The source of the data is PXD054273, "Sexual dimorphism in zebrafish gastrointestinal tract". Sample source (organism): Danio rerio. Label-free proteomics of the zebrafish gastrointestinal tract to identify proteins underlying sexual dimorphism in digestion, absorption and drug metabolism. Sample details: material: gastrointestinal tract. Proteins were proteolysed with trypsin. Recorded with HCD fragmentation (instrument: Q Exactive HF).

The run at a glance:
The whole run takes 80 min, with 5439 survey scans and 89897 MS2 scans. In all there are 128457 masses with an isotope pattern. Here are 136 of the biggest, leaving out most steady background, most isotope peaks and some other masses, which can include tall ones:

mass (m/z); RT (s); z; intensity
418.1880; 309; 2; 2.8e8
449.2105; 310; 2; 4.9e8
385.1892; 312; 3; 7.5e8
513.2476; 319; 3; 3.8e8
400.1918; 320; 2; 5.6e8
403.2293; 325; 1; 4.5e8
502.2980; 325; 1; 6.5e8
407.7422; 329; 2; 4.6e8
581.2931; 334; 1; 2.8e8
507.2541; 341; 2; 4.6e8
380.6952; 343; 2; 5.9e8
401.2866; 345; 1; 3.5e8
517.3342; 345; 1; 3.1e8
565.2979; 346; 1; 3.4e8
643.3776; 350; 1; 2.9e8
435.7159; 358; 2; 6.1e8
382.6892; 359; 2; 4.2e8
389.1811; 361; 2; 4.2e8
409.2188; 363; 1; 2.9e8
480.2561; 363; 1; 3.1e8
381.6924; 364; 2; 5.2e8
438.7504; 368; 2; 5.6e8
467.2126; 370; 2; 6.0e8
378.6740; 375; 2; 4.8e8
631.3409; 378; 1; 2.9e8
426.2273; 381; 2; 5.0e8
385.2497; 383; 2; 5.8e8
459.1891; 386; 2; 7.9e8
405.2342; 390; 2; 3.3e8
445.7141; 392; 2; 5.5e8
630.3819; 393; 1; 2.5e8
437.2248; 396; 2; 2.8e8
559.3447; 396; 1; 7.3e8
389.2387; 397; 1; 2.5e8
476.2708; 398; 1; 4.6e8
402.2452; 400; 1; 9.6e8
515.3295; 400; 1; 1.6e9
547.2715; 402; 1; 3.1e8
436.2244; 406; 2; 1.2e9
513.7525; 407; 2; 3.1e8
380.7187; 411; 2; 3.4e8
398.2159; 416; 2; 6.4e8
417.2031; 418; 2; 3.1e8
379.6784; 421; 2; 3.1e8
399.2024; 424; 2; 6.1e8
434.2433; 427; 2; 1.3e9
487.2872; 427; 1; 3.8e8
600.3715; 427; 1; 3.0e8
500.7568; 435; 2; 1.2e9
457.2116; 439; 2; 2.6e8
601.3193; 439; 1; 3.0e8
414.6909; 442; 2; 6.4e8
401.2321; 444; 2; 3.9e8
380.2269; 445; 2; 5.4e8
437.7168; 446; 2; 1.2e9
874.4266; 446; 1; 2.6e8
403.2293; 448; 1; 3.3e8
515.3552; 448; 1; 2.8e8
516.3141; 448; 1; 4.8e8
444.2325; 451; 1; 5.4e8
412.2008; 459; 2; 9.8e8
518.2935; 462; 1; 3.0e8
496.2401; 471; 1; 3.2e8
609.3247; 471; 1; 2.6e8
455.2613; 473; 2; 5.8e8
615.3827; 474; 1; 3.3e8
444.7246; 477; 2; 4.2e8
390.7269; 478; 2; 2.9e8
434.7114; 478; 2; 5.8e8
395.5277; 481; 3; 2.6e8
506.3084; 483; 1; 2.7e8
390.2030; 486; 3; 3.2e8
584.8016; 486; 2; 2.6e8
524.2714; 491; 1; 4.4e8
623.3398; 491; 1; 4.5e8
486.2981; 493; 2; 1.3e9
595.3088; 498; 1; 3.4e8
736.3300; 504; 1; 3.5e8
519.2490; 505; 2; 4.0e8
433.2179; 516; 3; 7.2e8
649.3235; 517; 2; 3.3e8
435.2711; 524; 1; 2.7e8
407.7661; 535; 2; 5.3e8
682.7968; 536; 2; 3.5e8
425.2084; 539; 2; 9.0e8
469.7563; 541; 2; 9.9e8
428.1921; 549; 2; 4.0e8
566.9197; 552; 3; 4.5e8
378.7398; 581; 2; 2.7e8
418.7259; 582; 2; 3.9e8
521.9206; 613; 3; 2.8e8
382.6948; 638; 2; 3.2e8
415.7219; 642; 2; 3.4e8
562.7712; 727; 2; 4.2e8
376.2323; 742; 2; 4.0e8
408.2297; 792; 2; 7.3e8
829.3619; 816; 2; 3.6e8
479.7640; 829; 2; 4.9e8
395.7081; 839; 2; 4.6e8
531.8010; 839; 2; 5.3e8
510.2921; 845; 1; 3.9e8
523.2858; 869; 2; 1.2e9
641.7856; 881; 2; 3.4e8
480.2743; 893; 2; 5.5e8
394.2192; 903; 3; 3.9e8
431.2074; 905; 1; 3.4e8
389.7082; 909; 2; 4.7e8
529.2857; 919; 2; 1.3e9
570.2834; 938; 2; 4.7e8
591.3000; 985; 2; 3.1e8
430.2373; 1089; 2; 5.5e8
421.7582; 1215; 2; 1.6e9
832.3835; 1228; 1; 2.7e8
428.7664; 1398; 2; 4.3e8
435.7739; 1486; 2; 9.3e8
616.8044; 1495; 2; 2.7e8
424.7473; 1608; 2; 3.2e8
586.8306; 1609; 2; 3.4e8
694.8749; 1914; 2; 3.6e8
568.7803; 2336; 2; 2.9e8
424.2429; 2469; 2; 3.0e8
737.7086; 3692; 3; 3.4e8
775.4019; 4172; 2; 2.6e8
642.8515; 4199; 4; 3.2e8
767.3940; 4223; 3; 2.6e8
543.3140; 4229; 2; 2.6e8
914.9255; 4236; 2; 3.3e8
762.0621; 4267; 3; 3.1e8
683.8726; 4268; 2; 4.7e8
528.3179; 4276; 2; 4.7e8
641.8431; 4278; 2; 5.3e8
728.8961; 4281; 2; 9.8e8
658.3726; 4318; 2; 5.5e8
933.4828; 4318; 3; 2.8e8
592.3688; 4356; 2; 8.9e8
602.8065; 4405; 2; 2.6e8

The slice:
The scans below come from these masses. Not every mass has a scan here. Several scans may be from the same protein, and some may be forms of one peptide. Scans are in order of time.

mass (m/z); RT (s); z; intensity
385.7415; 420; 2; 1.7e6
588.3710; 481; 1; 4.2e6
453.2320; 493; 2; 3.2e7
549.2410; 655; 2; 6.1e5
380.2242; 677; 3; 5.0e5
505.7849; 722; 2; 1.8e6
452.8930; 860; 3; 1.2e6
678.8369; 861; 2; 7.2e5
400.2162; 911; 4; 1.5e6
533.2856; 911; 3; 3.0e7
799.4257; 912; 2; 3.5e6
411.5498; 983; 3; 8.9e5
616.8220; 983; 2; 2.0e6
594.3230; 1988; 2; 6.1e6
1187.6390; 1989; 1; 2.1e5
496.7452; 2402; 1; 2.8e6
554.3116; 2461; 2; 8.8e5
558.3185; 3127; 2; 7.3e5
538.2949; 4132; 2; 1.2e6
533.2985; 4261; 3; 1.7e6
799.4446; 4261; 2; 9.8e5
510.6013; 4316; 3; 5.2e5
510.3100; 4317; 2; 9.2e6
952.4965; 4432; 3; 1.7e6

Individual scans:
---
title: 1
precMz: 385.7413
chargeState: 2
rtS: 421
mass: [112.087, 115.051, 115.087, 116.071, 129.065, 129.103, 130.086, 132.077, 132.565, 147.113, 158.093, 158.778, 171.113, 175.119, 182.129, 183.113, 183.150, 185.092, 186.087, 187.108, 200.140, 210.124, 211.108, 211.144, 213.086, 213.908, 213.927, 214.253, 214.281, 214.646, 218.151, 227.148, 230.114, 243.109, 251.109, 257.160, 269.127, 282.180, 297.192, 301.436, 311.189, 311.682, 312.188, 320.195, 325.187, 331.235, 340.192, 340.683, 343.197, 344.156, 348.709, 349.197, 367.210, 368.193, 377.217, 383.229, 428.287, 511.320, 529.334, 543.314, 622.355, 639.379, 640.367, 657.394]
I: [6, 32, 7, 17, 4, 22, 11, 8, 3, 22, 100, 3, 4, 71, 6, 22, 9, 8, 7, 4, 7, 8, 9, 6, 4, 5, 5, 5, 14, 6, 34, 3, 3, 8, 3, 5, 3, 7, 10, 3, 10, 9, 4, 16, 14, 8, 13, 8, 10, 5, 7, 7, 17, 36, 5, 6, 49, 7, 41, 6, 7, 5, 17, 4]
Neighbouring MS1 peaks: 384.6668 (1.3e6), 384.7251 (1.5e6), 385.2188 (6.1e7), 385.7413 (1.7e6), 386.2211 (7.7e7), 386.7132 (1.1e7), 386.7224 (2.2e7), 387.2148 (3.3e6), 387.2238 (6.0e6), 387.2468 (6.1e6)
Interpretation: LQTPIAK
Assignment confidence: very high
Other contenders: n/a
From: AMP deaminase (ampd3a, A0A8M3BBF1)
Matched peaks:
y4 428.287
y5 529.334
y2 218.151
y1 147.113
y1-H2O 129.103
y6-NH3 640.367
y6-H2O++ 320.195
b3-H2O 325.187
y1-NH3 130.086
b3 343.197
y3 331.235
y2-H2O 200.140
internal PIA 282.180
y5-H2O 511.320
internal TPIA 383.229
y4++ 214.646
y6-H2O 639.379
y6 657.394

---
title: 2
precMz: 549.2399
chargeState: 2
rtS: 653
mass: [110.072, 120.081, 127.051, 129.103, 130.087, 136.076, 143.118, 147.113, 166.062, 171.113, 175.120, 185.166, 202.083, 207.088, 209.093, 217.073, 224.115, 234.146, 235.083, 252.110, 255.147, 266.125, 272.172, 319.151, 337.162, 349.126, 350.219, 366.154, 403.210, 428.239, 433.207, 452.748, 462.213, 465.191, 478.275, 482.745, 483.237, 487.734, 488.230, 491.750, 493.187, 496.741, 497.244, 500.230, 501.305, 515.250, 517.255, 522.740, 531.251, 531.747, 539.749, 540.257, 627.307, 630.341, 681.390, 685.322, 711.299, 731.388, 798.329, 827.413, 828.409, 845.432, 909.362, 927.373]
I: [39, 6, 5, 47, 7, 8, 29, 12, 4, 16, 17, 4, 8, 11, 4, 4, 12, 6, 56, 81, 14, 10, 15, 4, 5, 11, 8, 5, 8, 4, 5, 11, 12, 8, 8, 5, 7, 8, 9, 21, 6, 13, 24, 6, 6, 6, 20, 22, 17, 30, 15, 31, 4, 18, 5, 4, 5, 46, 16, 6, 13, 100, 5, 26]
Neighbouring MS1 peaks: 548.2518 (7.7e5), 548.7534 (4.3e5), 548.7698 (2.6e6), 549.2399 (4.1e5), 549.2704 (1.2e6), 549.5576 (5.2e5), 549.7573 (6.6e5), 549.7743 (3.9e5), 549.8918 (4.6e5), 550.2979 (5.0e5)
Interpretation: AVESYDEER
Assignment confidence: high
Other contenders: n/a
From: E3 ubiquitin-protein ligase SMURF2 (smurf2, A9JRZ0)
Matched peaks:
a2 143.118
y7 927.373
y1 175.120
b2 171.113
y6 798.329
Imm-Y 136.076
y7-H2O 909.362
y5 711.299
y3 433.207
Likely interfering peptide: NHNTINMPR (2+, m/z 548.77): b2 252.110, y2 272.172, b3 366.154, y3 403.210, y4 517.255, y5 630.341, y6 731.388, y7 845.432

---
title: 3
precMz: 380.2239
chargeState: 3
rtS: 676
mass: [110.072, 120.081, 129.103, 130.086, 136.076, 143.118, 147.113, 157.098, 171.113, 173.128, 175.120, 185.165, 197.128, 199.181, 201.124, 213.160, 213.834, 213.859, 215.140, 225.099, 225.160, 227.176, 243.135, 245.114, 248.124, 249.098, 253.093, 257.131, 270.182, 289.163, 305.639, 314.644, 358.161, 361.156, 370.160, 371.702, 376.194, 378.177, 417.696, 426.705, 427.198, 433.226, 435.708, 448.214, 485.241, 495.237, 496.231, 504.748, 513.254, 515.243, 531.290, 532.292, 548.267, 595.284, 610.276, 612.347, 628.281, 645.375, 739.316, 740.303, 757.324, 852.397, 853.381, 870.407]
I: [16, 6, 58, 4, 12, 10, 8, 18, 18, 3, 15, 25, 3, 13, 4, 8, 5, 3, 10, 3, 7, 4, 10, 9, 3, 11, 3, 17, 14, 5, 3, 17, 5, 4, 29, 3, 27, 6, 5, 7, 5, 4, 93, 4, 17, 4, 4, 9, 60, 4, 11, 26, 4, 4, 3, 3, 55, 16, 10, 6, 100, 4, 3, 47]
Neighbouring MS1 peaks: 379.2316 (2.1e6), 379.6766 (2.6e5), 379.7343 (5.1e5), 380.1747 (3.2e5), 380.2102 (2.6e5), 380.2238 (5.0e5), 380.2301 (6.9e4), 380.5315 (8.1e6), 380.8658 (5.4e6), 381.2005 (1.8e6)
Interpretation: not identified
Seems to contain ions of: LGVIEDHSNR (3+, m/z 380.53): b2 171.113, y1 175.120, b3 270.182, y2 289.163, y3 376.194, y4 513.254, y5 628.281, y6 757.324, y7 870.407

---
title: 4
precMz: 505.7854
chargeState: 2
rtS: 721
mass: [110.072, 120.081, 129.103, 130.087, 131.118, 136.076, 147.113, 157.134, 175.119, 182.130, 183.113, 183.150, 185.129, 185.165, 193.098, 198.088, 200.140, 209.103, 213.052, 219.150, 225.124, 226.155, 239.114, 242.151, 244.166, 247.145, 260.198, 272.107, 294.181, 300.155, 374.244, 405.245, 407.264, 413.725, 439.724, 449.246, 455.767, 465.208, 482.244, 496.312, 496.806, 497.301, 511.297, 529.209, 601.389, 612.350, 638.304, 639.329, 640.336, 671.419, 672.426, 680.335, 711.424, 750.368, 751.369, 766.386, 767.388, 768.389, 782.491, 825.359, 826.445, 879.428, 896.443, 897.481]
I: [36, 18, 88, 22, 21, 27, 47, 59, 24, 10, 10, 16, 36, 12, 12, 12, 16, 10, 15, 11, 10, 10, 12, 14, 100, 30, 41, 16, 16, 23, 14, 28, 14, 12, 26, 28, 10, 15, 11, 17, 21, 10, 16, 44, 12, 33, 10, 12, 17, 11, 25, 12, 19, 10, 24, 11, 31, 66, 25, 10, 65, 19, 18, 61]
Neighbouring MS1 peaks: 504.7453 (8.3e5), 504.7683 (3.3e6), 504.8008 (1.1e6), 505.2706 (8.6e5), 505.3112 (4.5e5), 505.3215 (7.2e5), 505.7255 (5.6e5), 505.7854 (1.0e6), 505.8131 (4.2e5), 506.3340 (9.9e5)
Interpretation: IADVTHNLK
Assignment confidence: very high
Other contenders: n/a
From: Aminopeptidase (erap2, B1H1J0)
Matched peaks:
y1-H2O 129.103
y7 826.445
y8 897.481
a2 157.134
y1 147.113
y2 260.198
b2 185.129
Imm-H 110.072
y5 612.350
y8++ 449.246
b7 751.369
b3 300.155
y1-NH3 130.087
y6 711.424
y4 511.297
y3 374.244
y7++ 413.725

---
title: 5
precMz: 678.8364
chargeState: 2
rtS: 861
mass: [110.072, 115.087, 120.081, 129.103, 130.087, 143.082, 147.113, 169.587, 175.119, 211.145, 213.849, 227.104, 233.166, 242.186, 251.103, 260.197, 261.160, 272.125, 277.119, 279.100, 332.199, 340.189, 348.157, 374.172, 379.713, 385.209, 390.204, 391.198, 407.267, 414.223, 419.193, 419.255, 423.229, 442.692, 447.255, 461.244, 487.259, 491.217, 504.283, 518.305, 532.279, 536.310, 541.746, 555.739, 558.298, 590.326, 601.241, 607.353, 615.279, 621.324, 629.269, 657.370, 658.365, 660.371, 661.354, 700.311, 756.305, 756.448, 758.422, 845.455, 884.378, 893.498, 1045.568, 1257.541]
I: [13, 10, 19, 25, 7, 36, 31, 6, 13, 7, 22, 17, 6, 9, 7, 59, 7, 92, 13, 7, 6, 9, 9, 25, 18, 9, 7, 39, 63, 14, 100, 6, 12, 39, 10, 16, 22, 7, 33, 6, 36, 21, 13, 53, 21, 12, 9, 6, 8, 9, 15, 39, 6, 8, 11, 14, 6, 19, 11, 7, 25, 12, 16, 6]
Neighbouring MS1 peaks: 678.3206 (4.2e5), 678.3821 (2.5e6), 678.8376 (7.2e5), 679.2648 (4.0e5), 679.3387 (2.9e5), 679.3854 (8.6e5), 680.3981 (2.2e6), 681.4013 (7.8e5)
Interpretation: DYGQHVVAGTPGR
Assignment confidence: very high
Other contenders: n/a
From: Eukaryotic initiation factor 4A-III (eif4a3, Q7ZVA6)
Matched peaks:
y7 657.370
y5 487.259
y6 558.298
y8 756.448
b6 700.311
y1 175.119
Imm-H 110.072
y9 893.498
y9++ 447.255
b5 601.241
y12++ 621.324
a2 251.103
b2 279.100

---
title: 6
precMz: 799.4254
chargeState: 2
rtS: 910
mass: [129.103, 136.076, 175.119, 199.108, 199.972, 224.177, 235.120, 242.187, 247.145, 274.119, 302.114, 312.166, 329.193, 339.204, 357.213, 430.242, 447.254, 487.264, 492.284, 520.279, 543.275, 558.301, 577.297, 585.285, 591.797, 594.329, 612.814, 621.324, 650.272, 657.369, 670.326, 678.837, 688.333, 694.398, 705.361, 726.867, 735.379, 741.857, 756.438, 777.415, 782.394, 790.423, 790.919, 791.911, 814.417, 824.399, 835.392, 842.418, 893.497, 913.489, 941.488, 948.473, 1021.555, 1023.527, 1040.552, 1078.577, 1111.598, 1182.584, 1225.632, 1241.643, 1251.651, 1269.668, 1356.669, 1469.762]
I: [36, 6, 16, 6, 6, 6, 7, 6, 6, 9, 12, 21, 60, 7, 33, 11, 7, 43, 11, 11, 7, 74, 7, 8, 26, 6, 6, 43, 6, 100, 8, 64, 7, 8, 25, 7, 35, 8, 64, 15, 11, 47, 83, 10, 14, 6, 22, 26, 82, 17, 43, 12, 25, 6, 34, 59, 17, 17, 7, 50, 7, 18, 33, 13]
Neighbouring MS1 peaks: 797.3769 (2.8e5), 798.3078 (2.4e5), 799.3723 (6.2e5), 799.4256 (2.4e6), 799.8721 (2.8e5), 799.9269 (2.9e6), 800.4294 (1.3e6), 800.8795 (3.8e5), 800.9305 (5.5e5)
Compared with scan 5, the neutral mass is about 241.18 Da heavier. Shared peaks include scan 5's y1, y5, y6, y7, y8, y9, y9++ and y12++. Moved by the same mass: that scan's b2 to 520.279 (b4 here), b5 to 842.418 (b7 here), b6 to 941.488 (b8 here).
Interpretation: KLDYGQHVVAGTPGR
Assignment confidence: very high
Other contenders: n/a
From: Eukaryotic initiation factor 4A-III (eif4a3, Q7ZVA6)
Matched peaks:
y7 657.369
precursor-NH3++ 790.919
y9 893.497
y6 558.301
y8 756.438
y13++ 678.837
y3 329.193
y11 1078.577
y12 1241.643
precursor-H2O++ 790.423
y5 487.264
b8 941.488
y12++ 621.324
y14++ 735.379
b9 1040.552
b3 357.213
y13 1356.669
b7 842.418
y10 1021.555
b6 705.361
y3-NH3 312.166
b12 1269.668
b10 1111.598
a8 913.489
y1 175.119
a7 814.417
y14 1469.762
b4 520.279
y4 430.242
a4 492.284
y13-NH3++ 670.326
b6-NH3 688.333
y9++ 447.254
b12-H2O 1251.651
b3-H2O 339.204
y14-NH3++ 726.867
b5 577.297
y12-NH3++ 612.814
b2-H2O 224.177
b2 242.187
Imm-Y 136.076
b7-H2O 824.399
b9-NH3 1023.527
internal TP 199.108
Likely interfering peptide: DWNPHISESDRNK (2+, m/z 799.37): b2 302.114, b5 650.272, y7 835.392, y8 948.473, y10 1182.584

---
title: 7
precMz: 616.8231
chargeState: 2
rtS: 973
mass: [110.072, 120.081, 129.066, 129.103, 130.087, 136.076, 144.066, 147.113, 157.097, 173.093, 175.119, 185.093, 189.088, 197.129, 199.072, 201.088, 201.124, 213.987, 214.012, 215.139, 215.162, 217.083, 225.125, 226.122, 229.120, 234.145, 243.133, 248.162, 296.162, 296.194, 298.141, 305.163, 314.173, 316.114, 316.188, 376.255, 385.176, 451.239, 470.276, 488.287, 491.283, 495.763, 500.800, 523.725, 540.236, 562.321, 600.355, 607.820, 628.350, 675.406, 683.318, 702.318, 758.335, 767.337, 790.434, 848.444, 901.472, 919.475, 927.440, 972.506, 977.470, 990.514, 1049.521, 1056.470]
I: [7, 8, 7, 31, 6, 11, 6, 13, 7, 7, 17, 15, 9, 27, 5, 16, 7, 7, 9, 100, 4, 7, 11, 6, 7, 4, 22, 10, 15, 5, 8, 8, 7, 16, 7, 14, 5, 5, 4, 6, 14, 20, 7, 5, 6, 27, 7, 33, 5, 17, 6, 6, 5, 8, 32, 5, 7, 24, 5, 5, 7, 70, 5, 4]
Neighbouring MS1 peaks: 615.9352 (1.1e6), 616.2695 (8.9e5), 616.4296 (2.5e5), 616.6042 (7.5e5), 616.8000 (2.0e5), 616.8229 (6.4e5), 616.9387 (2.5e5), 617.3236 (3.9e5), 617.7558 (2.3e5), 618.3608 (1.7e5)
Interpretation: EIAEDLADKTK
Assignment confidence: very high
Other contenders: n/a
From: Apolipoprotein C-I (apoc1, E9QDI1)
Matched peaks:
a2 215.139
y9 990.514
precursor-H2O++ 607.820
y7 790.434
y1-H2O 129.103
y5 562.321
y8 919.475
b2 243.133
y9++ 495.763
y6 675.406
internal AE 201.088
internal AED 316.114
b3-H2O 296.162
y4 491.283
y3 376.255
y1 147.113
b2-H2O 225.125
y2 248.162
internal AE-CO 173.093
y8-H2O 901.472
b3 314.173
internal DL 229.120
internal DL-CO 201.124
y1-NH3 130.087
b5-H2O 540.236
y8-H2O++ 451.239
y9-H2O 972.506

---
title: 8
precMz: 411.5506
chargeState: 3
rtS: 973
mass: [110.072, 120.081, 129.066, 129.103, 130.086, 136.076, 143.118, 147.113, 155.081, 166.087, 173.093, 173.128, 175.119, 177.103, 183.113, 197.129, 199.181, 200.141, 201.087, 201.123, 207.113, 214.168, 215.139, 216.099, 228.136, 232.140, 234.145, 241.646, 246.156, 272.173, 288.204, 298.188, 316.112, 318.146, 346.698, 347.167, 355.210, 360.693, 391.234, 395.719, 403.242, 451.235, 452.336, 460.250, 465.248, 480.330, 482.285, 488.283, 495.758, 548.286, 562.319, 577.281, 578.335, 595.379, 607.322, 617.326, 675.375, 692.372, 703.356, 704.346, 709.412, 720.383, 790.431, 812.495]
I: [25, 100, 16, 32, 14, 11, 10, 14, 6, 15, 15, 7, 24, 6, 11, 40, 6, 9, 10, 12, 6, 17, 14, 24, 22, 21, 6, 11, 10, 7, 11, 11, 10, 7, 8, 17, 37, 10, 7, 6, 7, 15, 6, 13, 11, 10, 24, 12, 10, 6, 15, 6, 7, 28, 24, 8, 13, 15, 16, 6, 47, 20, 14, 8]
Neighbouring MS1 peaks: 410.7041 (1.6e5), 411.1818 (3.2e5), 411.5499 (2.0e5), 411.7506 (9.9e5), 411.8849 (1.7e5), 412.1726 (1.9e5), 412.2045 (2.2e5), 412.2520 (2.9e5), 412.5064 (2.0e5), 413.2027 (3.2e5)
The same neutral mass as scan 7, in a different charge state and at about the same time. Recurring here: that scan's y1, y5, y7 and y9++.
Interpretation: EIAEDLADKTK
Assignment confidence: high
Other contenders: n/a
From: Apolipoprotein C-I (apoc1, E9QDI1)
Matched peaks:
y1-H2O 129.103
y8-H2O++ 451.235
y5 562.319
y7 790.431
y1 147.113
y1-NH3 130.086
a2 215.139
y9++ 495.758
y7++ 395.719

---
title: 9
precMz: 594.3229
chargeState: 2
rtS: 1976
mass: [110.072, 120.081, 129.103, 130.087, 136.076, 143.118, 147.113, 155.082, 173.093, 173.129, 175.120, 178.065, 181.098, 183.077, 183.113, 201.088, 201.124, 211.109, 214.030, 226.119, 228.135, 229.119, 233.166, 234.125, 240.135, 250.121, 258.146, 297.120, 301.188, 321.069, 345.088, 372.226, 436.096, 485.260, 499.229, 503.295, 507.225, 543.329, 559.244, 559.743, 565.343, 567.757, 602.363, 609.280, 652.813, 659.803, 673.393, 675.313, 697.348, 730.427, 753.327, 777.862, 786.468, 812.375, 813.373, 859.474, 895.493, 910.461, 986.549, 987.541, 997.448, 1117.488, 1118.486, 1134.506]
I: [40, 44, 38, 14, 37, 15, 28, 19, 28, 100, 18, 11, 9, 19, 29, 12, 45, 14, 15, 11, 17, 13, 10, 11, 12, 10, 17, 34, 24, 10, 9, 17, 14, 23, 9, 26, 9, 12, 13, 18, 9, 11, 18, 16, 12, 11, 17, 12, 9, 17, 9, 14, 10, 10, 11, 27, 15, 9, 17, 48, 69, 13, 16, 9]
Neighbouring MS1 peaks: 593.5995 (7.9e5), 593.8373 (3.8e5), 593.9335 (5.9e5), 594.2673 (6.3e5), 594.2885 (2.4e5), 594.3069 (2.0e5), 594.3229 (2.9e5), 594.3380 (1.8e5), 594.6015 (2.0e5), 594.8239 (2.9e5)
Interpretation: SIQEQVSQLR
Assignment confidence: very high
Other contenders: n/a
From: Aminopeptidase (erap2, B1H1J0)
Matched peaks:
a2 173.129
b2 201.124
b2-H2O 183.113
y7 859.474
y4 503.295
a3 301.188
y8-H2O++ 485.260
y5 602.363
y1 175.120
y6 730.427
Likely interfering peptide: EANFTVSSMHGDMPQK (3+, m/z 593.60): y1 147.113, b2 201.088, y3 372.226, y6 675.313, y7 812.375, y10 1117.488

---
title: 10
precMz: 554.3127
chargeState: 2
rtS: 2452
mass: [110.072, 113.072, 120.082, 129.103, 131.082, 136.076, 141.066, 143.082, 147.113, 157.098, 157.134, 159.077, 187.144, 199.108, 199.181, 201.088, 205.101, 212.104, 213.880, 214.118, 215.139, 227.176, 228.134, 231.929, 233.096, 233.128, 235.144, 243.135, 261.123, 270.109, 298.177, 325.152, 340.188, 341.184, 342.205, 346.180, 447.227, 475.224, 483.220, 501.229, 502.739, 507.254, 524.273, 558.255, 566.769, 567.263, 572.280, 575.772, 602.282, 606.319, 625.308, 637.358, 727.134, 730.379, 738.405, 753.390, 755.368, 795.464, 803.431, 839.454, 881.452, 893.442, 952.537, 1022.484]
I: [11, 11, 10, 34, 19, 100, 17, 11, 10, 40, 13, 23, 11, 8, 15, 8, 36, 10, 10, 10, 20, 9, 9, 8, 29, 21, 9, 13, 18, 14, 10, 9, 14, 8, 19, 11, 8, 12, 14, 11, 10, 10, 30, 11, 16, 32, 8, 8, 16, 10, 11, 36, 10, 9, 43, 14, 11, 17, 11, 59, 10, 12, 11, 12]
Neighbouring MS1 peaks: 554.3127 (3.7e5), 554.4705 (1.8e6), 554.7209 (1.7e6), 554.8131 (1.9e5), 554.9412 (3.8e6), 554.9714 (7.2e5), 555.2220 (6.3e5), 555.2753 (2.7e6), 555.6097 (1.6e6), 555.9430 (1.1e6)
Interpretation: LLQFVTGSSR
Assignment confidence: high
Other contenders: n/a
From: E3 ubiquitin-protein ligase SMURF2 (smurf2, A9JRZ0) (or a close relative)
Matched peaks:
a2 199.181
y7 753.390
y5 507.254
y6 606.319
Imm-F 120.082
y8 881.452
b2 227.176

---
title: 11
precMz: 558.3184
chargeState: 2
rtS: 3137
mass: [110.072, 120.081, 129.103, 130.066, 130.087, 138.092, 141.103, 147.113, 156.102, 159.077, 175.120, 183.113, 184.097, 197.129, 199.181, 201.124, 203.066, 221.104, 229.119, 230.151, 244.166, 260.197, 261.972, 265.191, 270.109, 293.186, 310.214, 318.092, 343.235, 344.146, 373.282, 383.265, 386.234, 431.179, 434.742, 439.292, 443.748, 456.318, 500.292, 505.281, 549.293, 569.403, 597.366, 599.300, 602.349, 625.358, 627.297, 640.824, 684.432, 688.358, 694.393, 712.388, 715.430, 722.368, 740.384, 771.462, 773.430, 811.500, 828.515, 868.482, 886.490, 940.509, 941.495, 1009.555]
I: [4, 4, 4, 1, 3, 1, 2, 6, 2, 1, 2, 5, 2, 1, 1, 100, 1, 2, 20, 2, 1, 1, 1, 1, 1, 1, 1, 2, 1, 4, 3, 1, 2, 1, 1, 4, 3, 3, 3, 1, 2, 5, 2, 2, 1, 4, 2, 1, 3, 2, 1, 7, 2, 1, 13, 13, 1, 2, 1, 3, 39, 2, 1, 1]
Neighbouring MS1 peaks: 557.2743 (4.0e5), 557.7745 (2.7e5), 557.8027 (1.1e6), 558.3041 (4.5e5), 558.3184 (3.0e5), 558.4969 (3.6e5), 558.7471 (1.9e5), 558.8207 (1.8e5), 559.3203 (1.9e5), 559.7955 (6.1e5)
Interpretation: ASELLQVIDK
Assignment confidence: high
Other contenders: n/a
From: Anaphase-promoting complex subunit 4 (anapc4, A0A8M2B7D6)
Matched peaks:
y1 147.113
y1-H2O 129.103
y1-NH3 130.087
y6 715.430
y7-NH3 811.500
b2 159.077
y7 828.515
y5 602.349
b3-H2O 270.109

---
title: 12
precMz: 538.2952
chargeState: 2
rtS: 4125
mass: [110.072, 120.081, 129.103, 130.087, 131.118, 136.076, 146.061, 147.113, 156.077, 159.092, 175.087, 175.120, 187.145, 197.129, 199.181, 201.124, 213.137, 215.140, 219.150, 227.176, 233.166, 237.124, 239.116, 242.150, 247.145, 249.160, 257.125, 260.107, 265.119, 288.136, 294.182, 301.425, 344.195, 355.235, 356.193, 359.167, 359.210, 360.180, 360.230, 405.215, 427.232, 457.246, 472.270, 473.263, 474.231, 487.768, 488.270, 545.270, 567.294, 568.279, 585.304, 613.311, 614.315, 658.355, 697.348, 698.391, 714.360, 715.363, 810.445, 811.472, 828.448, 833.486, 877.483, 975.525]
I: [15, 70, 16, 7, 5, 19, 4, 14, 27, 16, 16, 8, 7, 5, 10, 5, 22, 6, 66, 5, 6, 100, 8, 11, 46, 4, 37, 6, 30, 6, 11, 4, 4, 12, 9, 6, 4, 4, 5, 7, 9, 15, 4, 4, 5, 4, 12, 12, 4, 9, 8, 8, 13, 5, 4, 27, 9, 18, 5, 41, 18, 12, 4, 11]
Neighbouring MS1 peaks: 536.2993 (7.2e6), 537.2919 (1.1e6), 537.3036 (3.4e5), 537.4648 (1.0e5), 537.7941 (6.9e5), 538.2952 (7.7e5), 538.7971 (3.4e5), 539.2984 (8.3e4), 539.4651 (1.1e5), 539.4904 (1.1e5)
Interpretation: TYILQYFK
Assignment confidence: very high
Other contenders: n/a
From: Aminopeptidase (erap2, B1H1J0)
Matched peaks:
a2 237.124
Imm-F 120.081
y6 811.472
b2 265.119
y5 698.391
Imm-Y 136.076
y1-H2O 129.103
y3 457.246
y1 147.113
internal ILQ 355.235
y2 294.182
y4-NH3 568.279
y4 585.304
y1-NH3 130.087
internal LQY 405.215
y4-H2O 567.294
y7++ 487.768

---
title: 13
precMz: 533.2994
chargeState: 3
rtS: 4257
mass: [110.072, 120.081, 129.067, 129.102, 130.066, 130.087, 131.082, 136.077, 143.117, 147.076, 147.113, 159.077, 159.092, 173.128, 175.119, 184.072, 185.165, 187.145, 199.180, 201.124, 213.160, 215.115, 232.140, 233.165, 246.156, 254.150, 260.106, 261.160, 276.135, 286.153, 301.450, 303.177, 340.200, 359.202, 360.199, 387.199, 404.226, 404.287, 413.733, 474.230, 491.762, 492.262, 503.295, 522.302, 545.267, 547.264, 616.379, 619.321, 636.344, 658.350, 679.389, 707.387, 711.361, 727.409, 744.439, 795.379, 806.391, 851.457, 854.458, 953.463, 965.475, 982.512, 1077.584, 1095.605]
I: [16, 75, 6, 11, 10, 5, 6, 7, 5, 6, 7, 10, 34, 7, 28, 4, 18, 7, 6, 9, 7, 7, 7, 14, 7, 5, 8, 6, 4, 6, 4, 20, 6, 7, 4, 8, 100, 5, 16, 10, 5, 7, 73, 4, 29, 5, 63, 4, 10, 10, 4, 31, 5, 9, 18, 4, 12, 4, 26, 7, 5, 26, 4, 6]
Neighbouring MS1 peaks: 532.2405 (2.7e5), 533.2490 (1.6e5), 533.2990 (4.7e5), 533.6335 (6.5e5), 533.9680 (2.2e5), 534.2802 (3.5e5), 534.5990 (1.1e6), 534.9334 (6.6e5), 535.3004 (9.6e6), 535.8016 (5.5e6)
Interpretation: ASLIHNAFQLVTAGR
Assignment confidence: very high
Other contenders: n/a
From: Aminopeptidase (erap2, B1H1J0)
Matched peaks:
y4 404.226
Imm-F 120.081
y5 503.295
y6 616.379
b7 707.387
y1 175.119
b9 982.512
b8 854.458
y3 303.177
y7 744.439
internal LV-CO 185.165
Imm-H 110.072
b6 636.344
b2 159.077
y7-NH3 727.409
internal SL 201.124
y4-NH3 387.199
internal SL-CO 173.128
internal LV 213.160
y2-NH3 215.115
y2 232.140
internal AG 129.067
b10 1095.605
y3-NH3 286.153
a2 131.082
b3-H2O 254.150
b9++ 491.762
b9-NH3 965.475
b10-H2O 1077.584
internal FQ 276.135
b5 522.302
b6-NH3 619.321
a7 679.389

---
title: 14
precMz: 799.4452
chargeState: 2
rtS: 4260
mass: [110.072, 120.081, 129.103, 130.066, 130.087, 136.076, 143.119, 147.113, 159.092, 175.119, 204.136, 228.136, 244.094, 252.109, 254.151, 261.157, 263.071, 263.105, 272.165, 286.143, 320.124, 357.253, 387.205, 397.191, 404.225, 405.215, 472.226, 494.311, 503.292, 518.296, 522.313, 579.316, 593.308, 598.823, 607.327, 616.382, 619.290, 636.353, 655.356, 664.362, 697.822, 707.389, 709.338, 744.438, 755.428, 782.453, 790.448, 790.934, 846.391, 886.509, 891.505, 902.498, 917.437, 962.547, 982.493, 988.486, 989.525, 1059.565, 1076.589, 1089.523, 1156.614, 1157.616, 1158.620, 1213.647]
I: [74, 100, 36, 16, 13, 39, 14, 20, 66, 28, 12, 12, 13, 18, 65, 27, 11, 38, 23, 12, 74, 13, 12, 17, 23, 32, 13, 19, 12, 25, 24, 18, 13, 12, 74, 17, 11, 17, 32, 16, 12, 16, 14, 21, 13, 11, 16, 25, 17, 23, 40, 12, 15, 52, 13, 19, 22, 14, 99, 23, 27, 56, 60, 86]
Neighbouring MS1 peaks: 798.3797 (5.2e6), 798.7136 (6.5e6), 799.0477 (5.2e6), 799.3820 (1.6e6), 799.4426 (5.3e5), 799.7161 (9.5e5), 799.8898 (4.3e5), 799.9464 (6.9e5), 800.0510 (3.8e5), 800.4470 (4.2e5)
The same neutral mass as scan 13, at another charge and at about the same time. The peaks in common include scan 13's b6, b7, b9, y1, y4, y5, y6 and y7.
Interpretation: ASLIHNAFQLVTAGR
Assignment confidence: very high
Other contenders: n/a
From: Aminopeptidase (erap2, B1H1J0)
Matched peaks:
Imm-F 120.081
y10 1076.589
y11 1213.647
Imm-H 110.072
y11++ 607.327
b3-H2O 254.151
y9 962.547
y8 891.505
y12-NH3++ 655.356
y1 175.119
precursor-NH3++ 790.934
b5 522.313
y4 404.225
b3 272.165
y7 744.438
a5 494.311
internal HN 252.109
y6 616.382
b6 636.353
b7 707.389
precursor-H2O++ 790.448
y10-NH3 1059.565
b9 982.493
y4-NH3 387.205
y5 503.292
y11-NH3++ 598.823

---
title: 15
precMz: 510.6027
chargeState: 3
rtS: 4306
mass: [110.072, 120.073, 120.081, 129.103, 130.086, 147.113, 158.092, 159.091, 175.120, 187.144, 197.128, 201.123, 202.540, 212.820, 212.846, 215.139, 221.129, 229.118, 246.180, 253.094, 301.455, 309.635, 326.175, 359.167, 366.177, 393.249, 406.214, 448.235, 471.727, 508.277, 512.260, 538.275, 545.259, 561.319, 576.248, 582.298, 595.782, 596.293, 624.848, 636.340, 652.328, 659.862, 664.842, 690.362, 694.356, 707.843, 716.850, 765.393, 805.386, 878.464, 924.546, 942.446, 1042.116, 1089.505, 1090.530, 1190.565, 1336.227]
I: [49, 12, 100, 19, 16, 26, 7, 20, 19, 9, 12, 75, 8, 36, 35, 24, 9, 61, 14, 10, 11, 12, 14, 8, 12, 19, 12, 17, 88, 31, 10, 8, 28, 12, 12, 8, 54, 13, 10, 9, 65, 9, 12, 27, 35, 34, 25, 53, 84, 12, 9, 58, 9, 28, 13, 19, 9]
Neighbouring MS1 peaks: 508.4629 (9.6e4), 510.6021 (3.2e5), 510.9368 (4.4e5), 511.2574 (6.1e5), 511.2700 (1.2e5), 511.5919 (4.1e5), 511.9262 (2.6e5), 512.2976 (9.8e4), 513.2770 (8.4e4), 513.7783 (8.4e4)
Interpretation: NPVGHFLAWDFVK
Assignment confidence: very high
Other contenders: n/a
From: Aminopeptidase (erap2, B1H1J0)
Matched peaks:
Imm-F 120.081
b6 652.328
precursor++ 765.393
Imm-H 110.072
y5 694.356
y4 508.277
y1 147.113
Imm-W 159.091
y3 393.249
y1-H2O 129.103
y1-NH3 130.086
y2 246.180
y3++ 197.128
internal PVGHF 538.275
Likely interfering peptide: VEITFHDEIC(cam)LR (3+, m/z 511.26): y1 175.120, b2 229.118, y3 448.235, y4 561.319, y5 690.362, y6 805.386, y7 942.446, y9 1190.565

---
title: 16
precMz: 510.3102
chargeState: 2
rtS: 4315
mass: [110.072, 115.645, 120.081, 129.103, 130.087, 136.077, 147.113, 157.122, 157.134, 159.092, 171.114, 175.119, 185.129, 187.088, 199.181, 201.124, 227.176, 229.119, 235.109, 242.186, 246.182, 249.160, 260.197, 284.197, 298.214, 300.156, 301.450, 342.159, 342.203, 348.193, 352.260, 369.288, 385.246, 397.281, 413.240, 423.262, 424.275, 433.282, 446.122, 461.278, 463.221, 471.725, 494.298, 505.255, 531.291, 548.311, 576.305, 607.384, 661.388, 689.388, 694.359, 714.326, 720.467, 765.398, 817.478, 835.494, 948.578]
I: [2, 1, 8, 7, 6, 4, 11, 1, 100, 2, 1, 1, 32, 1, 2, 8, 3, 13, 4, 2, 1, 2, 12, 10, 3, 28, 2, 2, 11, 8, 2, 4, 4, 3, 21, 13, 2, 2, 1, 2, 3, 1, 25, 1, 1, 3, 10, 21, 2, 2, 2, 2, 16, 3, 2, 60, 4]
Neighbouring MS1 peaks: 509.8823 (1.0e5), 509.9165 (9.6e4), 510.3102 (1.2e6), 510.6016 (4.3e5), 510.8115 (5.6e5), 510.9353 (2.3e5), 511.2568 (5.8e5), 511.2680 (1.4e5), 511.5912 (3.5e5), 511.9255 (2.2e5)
Interpretation: ALDLIAYLK
Assignment confidence: very high
Other contenders: n/a
From: Aminopeptidase (erap2, B1H1J0)
Matched peaks:
a2 157.134
y7 835.494
b2 185.129
b3 300.156
y4 494.298
b4 413.240
y5 607.384
y6 720.467
internal LD 229.119
y3 423.262
y2 260.197
y1 147.113
internal LDL 342.203
internal LD-CO 201.124
internal IAY 348.193
y1-H2O 129.103
y1-NH3 130.087
Imm-Y 136.077
internal AY 235.109
a4 385.246
y8 948.578
internal LI 227.176
internal LIA 298.214
internal LI-CO 199.181
y7-H2O 817.478
internal LIAY 461.278
y2-H2O 242.186

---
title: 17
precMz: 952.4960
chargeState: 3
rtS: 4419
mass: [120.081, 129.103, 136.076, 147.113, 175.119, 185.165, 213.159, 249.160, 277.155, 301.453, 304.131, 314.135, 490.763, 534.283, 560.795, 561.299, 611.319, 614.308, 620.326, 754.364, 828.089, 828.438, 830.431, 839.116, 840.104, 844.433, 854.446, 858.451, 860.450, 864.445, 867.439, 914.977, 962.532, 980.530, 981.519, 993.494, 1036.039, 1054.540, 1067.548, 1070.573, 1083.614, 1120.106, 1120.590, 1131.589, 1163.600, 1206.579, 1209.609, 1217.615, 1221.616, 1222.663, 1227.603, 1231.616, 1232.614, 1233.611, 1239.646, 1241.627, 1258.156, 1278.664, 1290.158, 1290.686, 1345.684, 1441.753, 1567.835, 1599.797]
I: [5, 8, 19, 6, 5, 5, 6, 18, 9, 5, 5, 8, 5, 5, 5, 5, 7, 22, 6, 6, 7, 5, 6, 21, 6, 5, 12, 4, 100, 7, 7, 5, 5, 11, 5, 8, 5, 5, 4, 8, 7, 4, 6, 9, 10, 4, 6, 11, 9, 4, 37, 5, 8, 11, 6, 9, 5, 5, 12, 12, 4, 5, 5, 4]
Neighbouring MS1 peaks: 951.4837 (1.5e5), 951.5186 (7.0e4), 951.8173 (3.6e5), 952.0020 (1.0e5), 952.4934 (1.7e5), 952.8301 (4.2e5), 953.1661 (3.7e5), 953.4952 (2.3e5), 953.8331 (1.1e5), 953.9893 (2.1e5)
Interpretation: YLPPATQVC(cam)LISATLPHEILEM(ox)TNK
Assignment confidence: high
Other contenders: n/a
From: Eukaryotic initiation factor 4A-III (eif4a3, Q7ZVA6)
Matched peaks:
y23+++ 860.450
y10 1227.603
y10++ 614.308
Imm-Y 136.076
a2 249.160
y23++ 1290.158
y10-CH4SO 1163.600
y22++ 1241.627
b2 277.155
y22-H2O++ 1232.614
y8 993.494
y1-H2O 129.103
y7 864.445
y22+++ 828.089
b11-NH3 1239.646
y1 147.113
b7-NH3 754.364
y10-H2O 1209.609
y12 1441.753
y14 1599.797

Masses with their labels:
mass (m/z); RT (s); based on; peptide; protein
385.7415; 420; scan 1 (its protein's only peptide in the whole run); LQTPIAK; ampd3a (rests on one peptide)
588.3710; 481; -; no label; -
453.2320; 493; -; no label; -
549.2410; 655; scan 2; AVESYDEER; smurf2
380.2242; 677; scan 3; no label; -
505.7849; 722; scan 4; IADVTHNLK; erap2
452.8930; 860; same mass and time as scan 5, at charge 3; DYGQHVVAGTPGR; eif4a3
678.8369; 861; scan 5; DYGQHVVAGTPGR; eif4a3
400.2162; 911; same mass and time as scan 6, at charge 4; KLDYGQHVVAGTPGR; eif4a3
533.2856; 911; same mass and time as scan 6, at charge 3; KLDYGQHVVAGTPGR; eif4a3
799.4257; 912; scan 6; KLDYGQHVVAGTPGR; eif4a3
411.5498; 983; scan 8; EIAEDLADKTK; apoc1
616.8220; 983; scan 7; EIAEDLADKTK; apoc1
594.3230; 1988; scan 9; SIQEQVSQLR; erap2
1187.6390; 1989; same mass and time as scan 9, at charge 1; SIQEQVSQLR; erap2
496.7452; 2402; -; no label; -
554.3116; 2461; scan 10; LLQFVTGSSR; smurf2 (or a close relative)
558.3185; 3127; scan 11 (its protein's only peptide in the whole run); ASELLQVIDK; anapc4 (rests on one peptide)
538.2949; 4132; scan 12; TYILQYFK; erap2
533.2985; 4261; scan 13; ASLIHNAFQLVTAGR; erap2
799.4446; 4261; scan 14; ASLIHNAFQLVTAGR; erap2
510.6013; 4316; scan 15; NPVGHFLAWDFVK; erap2
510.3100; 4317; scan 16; ALDLIAYLK; erap2
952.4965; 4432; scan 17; YLPPATQVC(cam)LISATLPHEILEM(ox)TNK; eif4a3

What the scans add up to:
- Scans 2 and 10: 2 peptides of E3 ubiquitin-protein ligase SMURF2 (smurf2, A9JRZ0). These scans cover residues 676-684 and 688-697 of its 765 residues. 1 of the peptides could also come from a close relative.
- Scans 4, 9, 12, 13, 14, 15 and 16: 6 peptides of Aminopeptidase (erap2, B1H1J0). These scans cover residues 634-648, 654-662, 689-705, 839-851 and 894-903 of its 931 residues.
- Scans 5, 6 and 17: 3 peptides of Eukaryotic initiation factor 4A-III (eif4a3, Q7ZVA6). These scans cover residues 147-161 and 202-226 of its 406 residues.